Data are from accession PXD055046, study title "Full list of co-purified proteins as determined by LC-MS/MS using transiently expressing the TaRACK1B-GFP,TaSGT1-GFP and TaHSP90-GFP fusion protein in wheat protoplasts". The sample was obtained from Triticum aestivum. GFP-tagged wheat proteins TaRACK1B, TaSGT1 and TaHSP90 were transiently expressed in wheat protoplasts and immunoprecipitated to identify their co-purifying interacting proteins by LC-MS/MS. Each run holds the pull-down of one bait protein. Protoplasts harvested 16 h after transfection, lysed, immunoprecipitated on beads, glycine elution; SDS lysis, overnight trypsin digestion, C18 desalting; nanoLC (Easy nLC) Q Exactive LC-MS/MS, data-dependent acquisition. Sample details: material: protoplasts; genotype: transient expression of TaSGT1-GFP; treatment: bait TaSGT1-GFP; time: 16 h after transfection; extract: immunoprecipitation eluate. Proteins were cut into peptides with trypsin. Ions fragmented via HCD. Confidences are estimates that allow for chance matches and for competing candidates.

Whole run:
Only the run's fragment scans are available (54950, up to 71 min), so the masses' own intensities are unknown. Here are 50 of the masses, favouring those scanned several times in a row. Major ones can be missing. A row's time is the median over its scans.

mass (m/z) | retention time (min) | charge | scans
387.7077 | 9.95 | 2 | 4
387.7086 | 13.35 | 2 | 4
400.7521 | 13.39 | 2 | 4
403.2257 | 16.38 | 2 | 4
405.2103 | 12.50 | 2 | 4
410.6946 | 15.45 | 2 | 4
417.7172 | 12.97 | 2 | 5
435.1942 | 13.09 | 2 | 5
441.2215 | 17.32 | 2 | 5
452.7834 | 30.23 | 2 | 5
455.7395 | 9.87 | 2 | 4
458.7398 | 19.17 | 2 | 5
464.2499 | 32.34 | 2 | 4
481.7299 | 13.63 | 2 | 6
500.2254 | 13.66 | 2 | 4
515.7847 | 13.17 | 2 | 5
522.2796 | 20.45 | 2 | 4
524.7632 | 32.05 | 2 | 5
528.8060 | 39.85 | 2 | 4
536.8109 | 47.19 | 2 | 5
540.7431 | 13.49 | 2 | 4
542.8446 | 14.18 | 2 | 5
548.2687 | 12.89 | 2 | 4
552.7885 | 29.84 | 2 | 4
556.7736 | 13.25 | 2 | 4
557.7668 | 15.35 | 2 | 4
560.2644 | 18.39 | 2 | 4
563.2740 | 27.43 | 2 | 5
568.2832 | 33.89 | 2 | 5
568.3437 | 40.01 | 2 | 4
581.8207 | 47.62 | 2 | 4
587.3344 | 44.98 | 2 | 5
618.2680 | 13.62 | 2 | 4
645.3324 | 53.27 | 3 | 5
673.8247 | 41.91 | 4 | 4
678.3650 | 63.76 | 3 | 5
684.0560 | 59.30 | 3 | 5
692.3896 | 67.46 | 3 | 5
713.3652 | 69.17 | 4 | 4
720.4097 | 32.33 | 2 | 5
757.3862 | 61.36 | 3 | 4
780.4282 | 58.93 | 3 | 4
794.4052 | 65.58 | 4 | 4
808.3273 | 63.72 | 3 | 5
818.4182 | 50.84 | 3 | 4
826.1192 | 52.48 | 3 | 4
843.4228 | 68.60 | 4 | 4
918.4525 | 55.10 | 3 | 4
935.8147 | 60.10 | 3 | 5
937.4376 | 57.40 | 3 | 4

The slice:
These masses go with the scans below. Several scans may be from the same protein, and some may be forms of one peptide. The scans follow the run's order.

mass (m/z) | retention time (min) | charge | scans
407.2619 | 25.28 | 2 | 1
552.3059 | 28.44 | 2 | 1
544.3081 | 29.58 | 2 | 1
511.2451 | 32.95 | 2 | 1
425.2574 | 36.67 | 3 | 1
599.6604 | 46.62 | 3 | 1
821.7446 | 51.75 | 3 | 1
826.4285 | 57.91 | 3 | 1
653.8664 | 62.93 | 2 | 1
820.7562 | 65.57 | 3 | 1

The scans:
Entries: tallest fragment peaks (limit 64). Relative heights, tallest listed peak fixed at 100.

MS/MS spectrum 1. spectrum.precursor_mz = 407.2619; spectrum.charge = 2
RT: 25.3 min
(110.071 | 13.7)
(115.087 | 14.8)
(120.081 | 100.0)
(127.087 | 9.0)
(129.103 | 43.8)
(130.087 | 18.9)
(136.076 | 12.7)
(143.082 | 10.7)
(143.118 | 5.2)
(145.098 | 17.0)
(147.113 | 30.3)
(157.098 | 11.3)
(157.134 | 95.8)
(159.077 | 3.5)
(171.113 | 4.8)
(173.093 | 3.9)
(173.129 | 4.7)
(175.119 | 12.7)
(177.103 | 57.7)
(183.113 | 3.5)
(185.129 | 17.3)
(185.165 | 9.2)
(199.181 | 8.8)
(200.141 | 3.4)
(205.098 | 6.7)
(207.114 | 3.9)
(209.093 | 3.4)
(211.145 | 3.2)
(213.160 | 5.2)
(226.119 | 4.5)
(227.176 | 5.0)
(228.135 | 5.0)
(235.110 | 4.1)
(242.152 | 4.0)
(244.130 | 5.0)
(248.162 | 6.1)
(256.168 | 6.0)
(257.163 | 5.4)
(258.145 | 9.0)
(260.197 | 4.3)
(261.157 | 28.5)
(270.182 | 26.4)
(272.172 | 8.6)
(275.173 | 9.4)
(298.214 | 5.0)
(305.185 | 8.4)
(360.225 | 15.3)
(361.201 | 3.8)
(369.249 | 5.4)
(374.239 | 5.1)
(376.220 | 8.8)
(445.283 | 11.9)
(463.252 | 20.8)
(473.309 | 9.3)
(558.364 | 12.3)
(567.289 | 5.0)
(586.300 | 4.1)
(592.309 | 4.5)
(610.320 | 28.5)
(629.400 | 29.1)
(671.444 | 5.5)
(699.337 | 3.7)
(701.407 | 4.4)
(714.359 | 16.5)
Peaks accounted for: {"147.113": "y1 +K", "275.173": "y2 +Q", "374.239": "y3 +V", "445.283": "y4 +A", "558.364": "y5 +L", "671.444": "y6 +I", "143.082": "b2 +AA", "256.168": "b3 +I", "369.249": "b4 +L", "129.103": "y1-H2O", "130.087": "y1-NH3", "257.163": "y2-H2O", "258.145": "y2-NH3", "115.087": "a2"}
ID: AAILAVQK, 0.65; else ALIAAVQK, 0.20; else VVGLAVQK, 0.10
More than one peptide fits the precursor and some of the fragments.
From: Pectin methylesterase inhibitor (B5TQZ3), if the peptide is right

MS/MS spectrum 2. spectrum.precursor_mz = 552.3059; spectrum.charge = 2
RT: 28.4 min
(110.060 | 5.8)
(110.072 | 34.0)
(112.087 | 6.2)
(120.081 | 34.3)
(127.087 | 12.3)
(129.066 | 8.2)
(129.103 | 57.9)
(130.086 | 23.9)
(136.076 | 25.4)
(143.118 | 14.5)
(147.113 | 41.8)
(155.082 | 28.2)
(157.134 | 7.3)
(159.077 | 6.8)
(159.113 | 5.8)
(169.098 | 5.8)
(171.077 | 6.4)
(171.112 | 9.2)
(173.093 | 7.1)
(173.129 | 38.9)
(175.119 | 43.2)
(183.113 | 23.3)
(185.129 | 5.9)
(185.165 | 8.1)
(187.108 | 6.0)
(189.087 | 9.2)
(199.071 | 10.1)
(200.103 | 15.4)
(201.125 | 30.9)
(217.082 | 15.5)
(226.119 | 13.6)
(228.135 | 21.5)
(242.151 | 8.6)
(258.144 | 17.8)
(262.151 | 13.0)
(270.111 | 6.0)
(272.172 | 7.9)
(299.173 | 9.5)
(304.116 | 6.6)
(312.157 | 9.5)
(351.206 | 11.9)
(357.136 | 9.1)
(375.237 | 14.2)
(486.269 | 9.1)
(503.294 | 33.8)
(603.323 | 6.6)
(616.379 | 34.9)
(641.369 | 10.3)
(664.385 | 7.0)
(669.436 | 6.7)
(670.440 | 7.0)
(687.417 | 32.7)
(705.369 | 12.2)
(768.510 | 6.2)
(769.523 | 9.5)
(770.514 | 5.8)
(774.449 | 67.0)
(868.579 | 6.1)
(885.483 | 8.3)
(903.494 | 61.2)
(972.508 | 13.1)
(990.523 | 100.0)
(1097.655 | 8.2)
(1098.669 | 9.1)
Peaks accounted for: {"175.119": "y1 +R", "262.151": "y2 +S", "375.237": "y3 +I", "503.294": "y4 +Q", "616.379": "y5 +I", "687.417": "y6 +A", "774.449": "y7 +S", "903.494": "y8 +E", "990.523": "y9 +S", "201.125": "b2 +IS", "486.269": "y4-NH3", "885.483": "y8-H2O", "972.508": "y9-H2O", "183.113": "b2-H2O", "312.157": "b3-H2O", "173.129": "a2", "157.134": "AI-CO internal", "159.077": "SA internal", "185.129": "AI internal", "189.087": "SE-CO internal", "199.071": "SE-H2O internal", "217.082": "SE internal", "242.151": "IQ internal", "304.116": "SES internal", "112.087": "immonium R-NH3"}
ID: ISESAIQISR, 0.99
From: a variant or close relative of CBS domain-containing protein (CFC21_053971, A0A9R1GC76)

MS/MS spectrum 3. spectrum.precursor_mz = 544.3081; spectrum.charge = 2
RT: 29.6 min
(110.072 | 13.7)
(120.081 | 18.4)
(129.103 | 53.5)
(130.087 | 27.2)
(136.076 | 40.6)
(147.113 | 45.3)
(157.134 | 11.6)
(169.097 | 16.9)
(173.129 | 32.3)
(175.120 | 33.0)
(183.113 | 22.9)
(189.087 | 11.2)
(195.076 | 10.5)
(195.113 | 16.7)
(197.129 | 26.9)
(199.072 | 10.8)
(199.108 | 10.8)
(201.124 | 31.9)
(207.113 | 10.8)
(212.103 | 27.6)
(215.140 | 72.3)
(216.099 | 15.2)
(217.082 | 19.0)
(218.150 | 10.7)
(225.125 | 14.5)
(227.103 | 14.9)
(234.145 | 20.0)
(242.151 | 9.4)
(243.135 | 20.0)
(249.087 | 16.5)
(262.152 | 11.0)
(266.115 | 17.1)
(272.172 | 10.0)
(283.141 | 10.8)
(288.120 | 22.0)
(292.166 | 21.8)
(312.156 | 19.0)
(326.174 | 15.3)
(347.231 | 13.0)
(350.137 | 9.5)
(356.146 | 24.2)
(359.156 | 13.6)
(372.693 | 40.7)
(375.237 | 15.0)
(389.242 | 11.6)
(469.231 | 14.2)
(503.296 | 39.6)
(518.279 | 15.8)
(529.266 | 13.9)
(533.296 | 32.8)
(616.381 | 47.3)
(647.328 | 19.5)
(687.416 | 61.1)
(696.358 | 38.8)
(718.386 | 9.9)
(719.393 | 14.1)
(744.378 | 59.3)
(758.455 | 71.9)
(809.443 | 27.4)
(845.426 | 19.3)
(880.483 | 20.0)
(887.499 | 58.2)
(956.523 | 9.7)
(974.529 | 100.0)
Peaks accounted for: {"175.120": "y1 +R", "262.152": "y2 +S", "375.237": "y3 +I", "503.296": "y4 +Q", "616.381": "y5 +I", "687.416": "y6 +A", "758.455": "y7 +A", "887.499": "y8 +E", "974.529": "y9 +S", "201.124": "b2 +IS", "956.523": "y9-H2O", "183.113": "b2-H2O", "312.156": "b3-H2O", "696.358": "b7-NH3", "809.443": "b8-NH3", "173.129": "a2", "288.120": "SEA internal", "359.156": "SEAA internal"}
ID: ISEAAIQISR, 0.99
From: CBS domain-containing protein (CFC21_053971, A0A9R1GC76)

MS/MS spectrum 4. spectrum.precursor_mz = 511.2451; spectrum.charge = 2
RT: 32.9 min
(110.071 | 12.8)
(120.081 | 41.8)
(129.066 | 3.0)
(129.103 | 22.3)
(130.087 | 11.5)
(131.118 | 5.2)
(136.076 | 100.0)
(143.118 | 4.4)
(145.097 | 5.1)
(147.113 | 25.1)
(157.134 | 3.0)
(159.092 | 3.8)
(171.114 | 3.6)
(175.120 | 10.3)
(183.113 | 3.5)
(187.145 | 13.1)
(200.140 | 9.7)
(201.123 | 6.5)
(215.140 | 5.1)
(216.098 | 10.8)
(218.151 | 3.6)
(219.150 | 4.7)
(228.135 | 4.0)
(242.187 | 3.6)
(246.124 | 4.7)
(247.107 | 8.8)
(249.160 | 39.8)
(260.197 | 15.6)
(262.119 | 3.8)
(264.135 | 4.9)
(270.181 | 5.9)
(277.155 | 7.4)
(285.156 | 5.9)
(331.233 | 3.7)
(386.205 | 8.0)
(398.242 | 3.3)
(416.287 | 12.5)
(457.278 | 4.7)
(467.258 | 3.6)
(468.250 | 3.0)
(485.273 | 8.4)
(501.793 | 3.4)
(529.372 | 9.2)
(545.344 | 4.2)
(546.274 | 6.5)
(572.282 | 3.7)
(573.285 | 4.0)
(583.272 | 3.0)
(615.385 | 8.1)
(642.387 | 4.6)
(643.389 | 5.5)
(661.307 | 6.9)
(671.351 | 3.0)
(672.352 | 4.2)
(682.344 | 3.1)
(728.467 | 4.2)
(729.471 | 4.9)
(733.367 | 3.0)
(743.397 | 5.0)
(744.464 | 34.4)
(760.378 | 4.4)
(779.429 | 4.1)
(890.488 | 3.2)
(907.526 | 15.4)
Peaks accounted for: {"175.120": "y1 +R", "546.274": "y4 +GQW", "760.378": "y6 +VD", "262.119": "b2 +FN", "661.307": "b6", "120.081": "immonium F", "159.092": "immonium W"}
ID: FNVDGQWR, 0.90
From: CBS domain-containing protein (CFC21_053971, A0A9R1GC76)
Likely also present: IYSQIGVIK [z=2] - y1 147.113, y2 260.197, b2 277.155, y4 416.287, y5 529.372, y7 744.464, y8 907.526

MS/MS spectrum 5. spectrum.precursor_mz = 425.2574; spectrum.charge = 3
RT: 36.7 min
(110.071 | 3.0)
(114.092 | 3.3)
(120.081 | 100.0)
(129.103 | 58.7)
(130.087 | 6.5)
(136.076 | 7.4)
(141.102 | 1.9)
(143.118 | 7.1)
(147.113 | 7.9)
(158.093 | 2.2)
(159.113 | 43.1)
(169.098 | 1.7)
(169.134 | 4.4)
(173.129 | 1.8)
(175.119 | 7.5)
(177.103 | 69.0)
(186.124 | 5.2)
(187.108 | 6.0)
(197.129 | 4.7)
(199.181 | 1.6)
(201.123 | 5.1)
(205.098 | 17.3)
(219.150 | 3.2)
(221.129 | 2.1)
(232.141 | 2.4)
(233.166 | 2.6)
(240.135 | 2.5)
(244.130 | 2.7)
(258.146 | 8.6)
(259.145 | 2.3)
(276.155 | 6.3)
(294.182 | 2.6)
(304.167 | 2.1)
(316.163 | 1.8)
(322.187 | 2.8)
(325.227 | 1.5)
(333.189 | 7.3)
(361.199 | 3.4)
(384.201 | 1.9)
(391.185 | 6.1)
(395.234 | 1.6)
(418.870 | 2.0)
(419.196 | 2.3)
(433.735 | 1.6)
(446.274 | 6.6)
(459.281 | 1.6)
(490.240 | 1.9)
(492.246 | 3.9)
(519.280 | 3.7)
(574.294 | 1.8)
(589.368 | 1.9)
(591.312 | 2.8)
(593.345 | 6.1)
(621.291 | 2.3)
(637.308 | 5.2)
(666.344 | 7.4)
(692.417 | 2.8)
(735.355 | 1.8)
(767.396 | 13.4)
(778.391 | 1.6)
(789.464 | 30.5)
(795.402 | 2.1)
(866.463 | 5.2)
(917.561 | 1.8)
Peaks accounted for: {"175.119": "y1 +R", "232.141": "y2 +G", "333.189": "y3 +T", "446.274": "y4 +L", "593.345": "y5 +F", "692.417": "y6 +V", "789.464": "y7 +P", "395.234": "y7^2+", "917.561": "y8 +K", "459.281": "y8^2+", "187.108": "b2 +SV", "244.130": "b3 +G", "158.093": "y1-NH3", "316.163": "y3-NH3", "169.098": "b2-H2O", "159.113": "a2", "169.134": "PV-CO internal", "197.129": "PV internal", "325.227": "KPV internal", "120.081": "immonium F"}
ID: SVGIKPVFLTGR, 0.99
From: Stem 28 kDa glycoprotein (CFC21_063629, A0A9R1GZS1)

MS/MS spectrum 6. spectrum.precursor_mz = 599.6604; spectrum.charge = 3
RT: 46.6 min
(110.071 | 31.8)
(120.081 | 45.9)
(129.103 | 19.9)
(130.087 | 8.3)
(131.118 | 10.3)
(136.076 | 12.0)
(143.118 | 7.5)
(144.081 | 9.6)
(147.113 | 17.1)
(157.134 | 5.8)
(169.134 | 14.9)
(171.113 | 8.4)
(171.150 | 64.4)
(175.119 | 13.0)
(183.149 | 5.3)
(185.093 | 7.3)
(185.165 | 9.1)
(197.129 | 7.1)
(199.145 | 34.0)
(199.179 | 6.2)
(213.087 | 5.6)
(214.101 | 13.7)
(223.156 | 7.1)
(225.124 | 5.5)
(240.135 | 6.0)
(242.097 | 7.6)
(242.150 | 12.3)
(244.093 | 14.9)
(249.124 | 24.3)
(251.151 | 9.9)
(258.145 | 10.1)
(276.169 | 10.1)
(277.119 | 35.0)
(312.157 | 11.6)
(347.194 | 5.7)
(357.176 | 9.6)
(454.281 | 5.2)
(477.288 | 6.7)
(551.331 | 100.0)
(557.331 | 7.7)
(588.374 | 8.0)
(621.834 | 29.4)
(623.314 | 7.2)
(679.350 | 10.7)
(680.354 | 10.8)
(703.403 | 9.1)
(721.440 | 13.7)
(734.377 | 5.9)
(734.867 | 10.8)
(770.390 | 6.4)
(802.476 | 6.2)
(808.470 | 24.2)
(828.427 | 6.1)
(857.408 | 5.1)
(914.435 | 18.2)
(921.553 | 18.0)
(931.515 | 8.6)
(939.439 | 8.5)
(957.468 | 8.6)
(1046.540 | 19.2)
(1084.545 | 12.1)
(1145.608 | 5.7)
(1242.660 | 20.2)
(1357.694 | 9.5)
Peaks accounted for: {"147.113": "y1 +K", "347.194": "y3 +AE", "588.374": "y5 +KL", "703.403": "y6 +D", "802.476": "y7 +V", "931.515": "y8 +E", "1046.540": "y9 +D", "1145.608": "y10 +V", "1242.660": "y11 +P", "621.834": "y11^2+", "1357.694": "y12 +D", "679.350": "y12^2+", "199.145": "b2 +VV", "129.103": "y1-H2O", "130.087": "y1-NH3", "258.145": "y2-H2O", "734.377": "y13-H2O^2+", "734.867": "y13-NH3^2+", "171.150": "a2", "312.157": "DPV internal", "357.176": "IQD internal"}
ID: VVIQDPVDEVDKLAEK, 0.99
From: a variant or close relative of Eukaryotic translation initiation factor 2 subunit beta (O24473)

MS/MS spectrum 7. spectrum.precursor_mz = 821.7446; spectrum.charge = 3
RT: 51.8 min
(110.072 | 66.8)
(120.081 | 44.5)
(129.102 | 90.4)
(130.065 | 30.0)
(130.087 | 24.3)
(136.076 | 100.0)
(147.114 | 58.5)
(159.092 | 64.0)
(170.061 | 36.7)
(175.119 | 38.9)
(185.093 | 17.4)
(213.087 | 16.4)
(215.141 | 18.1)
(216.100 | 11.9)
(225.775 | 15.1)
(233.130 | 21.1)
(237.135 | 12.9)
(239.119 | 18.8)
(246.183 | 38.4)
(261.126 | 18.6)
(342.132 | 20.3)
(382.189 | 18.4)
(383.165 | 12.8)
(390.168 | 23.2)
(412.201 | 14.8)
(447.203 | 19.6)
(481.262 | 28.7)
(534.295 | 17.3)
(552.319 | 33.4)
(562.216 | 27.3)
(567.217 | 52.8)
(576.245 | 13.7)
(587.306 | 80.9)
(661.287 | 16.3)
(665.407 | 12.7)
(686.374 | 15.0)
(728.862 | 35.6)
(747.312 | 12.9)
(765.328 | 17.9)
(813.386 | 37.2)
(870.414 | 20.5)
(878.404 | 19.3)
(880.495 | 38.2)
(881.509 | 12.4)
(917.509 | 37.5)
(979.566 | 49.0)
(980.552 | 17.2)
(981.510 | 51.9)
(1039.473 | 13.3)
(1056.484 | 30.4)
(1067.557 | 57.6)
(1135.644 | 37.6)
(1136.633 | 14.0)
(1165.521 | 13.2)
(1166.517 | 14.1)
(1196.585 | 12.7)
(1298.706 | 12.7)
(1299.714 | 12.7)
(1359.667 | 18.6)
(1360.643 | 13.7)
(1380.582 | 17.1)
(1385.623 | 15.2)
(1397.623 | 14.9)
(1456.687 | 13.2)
Peaks accounted for: {"175.119": "y1 +R", "552.319": "y4 +YLT", "665.407": "y5 +L", "880.495": "y7 +NT", "979.566": "y8 +V", "1135.644": "y10 +GV", "1298.706": "y11 +Y", "567.217": "b5", "765.328": "b7 +PT", "383.165": "b7^2+", "878.404": "b8 +I", "1165.521": "b11 +TGE", "1385.623": "b13 +YG", "534.295": "y4-H2O", "747.312": "b7-H2O", "110.072": "immonium H", "136.076": "immonium Y", "1166.517": "b11 M+1", "1299.714": "y11 M+1"}
ID: HDEGQPTITGEYGVVNTLYLTR, 0.99
From: CBS domain-containing protein (CFC21_053971, A0A9R1GC76)

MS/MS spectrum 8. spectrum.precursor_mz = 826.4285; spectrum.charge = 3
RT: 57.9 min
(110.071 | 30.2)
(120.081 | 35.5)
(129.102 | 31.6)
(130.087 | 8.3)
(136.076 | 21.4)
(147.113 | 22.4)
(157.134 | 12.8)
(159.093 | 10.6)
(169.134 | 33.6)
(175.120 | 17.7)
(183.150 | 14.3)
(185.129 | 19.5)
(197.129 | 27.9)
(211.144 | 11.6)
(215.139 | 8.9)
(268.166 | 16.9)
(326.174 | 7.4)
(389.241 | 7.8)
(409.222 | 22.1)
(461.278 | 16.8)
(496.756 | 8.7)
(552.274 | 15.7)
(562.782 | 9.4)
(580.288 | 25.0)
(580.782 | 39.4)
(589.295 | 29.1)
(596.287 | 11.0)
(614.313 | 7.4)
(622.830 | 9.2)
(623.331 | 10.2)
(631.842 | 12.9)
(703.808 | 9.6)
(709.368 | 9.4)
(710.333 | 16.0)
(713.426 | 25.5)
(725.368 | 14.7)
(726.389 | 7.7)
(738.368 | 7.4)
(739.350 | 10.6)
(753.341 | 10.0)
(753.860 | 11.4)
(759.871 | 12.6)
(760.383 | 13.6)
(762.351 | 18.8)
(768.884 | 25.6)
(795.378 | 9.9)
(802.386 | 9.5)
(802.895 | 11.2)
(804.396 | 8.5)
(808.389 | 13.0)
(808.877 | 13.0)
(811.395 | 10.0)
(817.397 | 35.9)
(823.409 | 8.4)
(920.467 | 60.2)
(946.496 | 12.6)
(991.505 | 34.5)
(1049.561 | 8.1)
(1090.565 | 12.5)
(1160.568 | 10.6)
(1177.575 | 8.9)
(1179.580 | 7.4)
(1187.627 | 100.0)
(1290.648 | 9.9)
Peaks accounted for: {"175.120": "y1 +R", "409.222": "y3 +SF", "710.333": "y5 +WD", "823.409": "y6 +L", "920.467": "y7 +P", "991.505": "y8 +A", "1090.565": "y9 +V", "1187.627": "y10 +P", "726.389": "b6", "496.756": "b8^2+ +HE", "1177.575": "b10 +QG", "589.295": "b10^2+", "1290.648": "b11 +I", "1049.561": "y18-NH3^2+", "596.287": "b5-NH3", "709.368": "b6-NH3", "552.274": "b9-NH3^2+", "1160.568": "b10-NH3", "580.288": "b10-H2O^2+", "580.782": "b10-NH3^2+", "169.134": "PV-CO internal", "183.150": "IP-CO internal", "197.129": "PV internal", "211.144": "IP internal", "268.166": "GIP internal", "110.071": "immonium H", "120.081": "immonium F", "159.093": "immonium W"}
ID: QSFHILHEQGIPVAPLWDSFR, 0.99
From: CBS domain-containing protein (CFC21_053971, A0A9R1GC76)

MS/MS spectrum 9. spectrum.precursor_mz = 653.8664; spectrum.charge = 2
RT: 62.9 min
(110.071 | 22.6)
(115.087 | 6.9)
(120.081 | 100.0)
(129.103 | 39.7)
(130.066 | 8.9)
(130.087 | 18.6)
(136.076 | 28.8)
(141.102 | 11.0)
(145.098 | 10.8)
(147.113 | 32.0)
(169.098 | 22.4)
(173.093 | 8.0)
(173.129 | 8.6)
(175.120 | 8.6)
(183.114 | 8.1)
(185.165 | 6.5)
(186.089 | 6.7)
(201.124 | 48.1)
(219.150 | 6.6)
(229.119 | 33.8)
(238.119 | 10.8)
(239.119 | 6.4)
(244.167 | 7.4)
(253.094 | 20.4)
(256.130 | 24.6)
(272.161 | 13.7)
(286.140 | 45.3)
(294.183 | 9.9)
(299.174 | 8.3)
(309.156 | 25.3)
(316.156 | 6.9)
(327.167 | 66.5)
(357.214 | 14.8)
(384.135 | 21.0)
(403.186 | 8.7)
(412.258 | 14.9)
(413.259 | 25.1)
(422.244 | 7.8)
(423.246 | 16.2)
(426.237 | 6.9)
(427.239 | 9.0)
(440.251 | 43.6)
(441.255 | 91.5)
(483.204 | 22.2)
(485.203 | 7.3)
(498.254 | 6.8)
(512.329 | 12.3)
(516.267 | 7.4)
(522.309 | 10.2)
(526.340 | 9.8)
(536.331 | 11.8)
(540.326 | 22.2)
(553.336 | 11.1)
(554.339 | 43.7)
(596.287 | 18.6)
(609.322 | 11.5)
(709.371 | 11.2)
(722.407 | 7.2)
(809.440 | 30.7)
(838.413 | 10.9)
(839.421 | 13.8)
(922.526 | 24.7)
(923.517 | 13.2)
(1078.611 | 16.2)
Peaks accounted for: {"147.113": "y1 +K", "294.183": "y2 +F", "609.322": "y5 +SDI", "722.407": "y6 +L", "809.440": "y7 +S", "922.526": "y8 +I", "1078.611": "y10 +GV", "229.119": "b2 +VE", "286.140": "b3 +G", "129.103": "y1-H2O", "130.087": "y1-NH3", "201.124": "a2", "357.214": "GVIS internal", "403.186": "SLSD internal", "120.081": "immonium F"}
ID: VEGVISLSDIFK, 0.99
From: CBS domain-containing protein (CFC21_053971, A0A9R1GC76)
Likely also present: DHMVLLEFVTAAGITHGM[Oxidation]DELYK [z=4] - b2 253.094, b3 384.135, b4 483.204, b5 596.287, b6 709.371, b7 838.413

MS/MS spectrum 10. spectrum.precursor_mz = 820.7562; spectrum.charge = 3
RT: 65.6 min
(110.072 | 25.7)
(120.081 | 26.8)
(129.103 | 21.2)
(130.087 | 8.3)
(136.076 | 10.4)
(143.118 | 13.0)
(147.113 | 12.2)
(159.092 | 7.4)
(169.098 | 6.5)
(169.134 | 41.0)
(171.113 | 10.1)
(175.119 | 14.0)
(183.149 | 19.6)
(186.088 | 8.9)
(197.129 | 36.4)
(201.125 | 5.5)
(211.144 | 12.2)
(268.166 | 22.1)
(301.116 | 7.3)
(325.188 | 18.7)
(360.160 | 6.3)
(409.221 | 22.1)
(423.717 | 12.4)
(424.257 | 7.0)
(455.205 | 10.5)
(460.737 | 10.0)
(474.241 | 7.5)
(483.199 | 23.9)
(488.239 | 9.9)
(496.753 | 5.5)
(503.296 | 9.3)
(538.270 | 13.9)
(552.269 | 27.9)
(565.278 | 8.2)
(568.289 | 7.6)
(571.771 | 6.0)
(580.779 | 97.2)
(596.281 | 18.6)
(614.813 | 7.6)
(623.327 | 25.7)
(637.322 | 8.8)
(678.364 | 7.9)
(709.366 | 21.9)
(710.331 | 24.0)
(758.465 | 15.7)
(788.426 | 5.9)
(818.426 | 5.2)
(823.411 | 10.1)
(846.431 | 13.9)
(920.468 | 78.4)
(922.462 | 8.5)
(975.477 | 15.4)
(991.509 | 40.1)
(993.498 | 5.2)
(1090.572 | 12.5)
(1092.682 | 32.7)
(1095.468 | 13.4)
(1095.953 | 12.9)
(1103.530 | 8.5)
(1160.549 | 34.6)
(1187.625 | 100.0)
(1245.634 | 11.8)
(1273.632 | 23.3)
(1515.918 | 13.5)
Relative to scan 8, this peptide measures about 17.02 Da lighter. Shared peaks include scan 8's y1, y3, y5, y6, y7, y8, y9 and y10. Moved by the same mass, divided by the ion's charge: that scan's b6 to 709.366, b8^2+ to 488.239, b10 to 1160.549, b10^2+ to 580.779, b11 to 1273.632.
Peaks accounted for: {"175.119": "y1 +R", "409.221": "y3 +SF", "710.331": "y5 +WD", "823.411": "y6 +L", "920.468": "y7 +P", "460.737": "y7^2+", "991.509": "y8 +A", "1090.572": "y9 +V", "1187.625": "y10 +P", "483.199": "b4", "596.281": "b5 +I", "709.366": "b6 +L", "846.431": "b7 +H", "423.717": "b7^2+", "975.477": "b8 +E", "488.239": "b8^2+", "1103.530": "b9 +Q", "552.269": "b9^2+", "1160.549": "b10 +G", "580.779": "b10^2+", "1273.632": "b11 +I", "637.322": "b11^2+", "571.771": "b10-H2O^2+", "455.205": "a4", "568.289": "a5", "1245.634": "a11", "143.118": "GI-CO internal", "169.098": "AP internal", "169.134": "PV-CO internal", "171.113": "GI internal", "183.149": "IP-CO internal", "186.088": "QG internal", "197.129": "PV internal", "211.144": "IP internal", "268.166": "GIP internal", "110.072": "immonium H", "120.081": "immonium F", "159.092": "immonium W"}
ID: [Gln->pyro-Glu]-QSFHILHEQGIPVAPLWDSFR, 0.99
From: CBS domain-containing protein (CFC21_053971, A0A9R1GC76)

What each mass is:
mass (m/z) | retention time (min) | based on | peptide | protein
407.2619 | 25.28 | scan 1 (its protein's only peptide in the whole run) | AAILAVQK (uncertain) | Pectin methylesterase inhibitor (B5TQZ3), if the peptide is right (rests on one peptide)
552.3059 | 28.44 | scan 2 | ISESAIQISR | a variant or close relative of CBS domain-containing protein (A0A9R1GC76)
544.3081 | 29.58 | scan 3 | ISEAAIQISR | CBS domain-containing protein (A0A9R1GC76)
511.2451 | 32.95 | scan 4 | FNVDGQWR | CBS domain-containing protein (A0A9R1GC76)
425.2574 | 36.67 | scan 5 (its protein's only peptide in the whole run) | SVGIKPVFLTGR | Stem 28 kDa glycoprotein (A0A9R1GZS1) (rests on one peptide)
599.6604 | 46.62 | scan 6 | VVIQDPVDEVDKLAEK | a variant or close relative of Eukaryotic translation initiation factor 2 subunit beta (O24473)
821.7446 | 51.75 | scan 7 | HDEGQPTITGEYGVVNTLYLTR | CBS domain-containing protein (A0A9R1GC76)
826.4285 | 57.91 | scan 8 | QSFHILHEQGIPVAPLWDSFR | CBS domain-containing protein (A0A9R1GC76)
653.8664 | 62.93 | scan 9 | VEGVISLSDIFK | CBS domain-containing protein (A0A9R1GC76)
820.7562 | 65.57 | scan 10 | [Gln->pyro-Glu]-QSFHILHEQGIPVAPLWDSFR | CBS domain-containing protein (A0A9R1GC76)

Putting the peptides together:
- Scans 2, 3, 4, 7, 8, 9 and 10: 6 peptides of CBS domain-containing protein (CFC21_053971, A0A9R1GC76) or of its close relatives.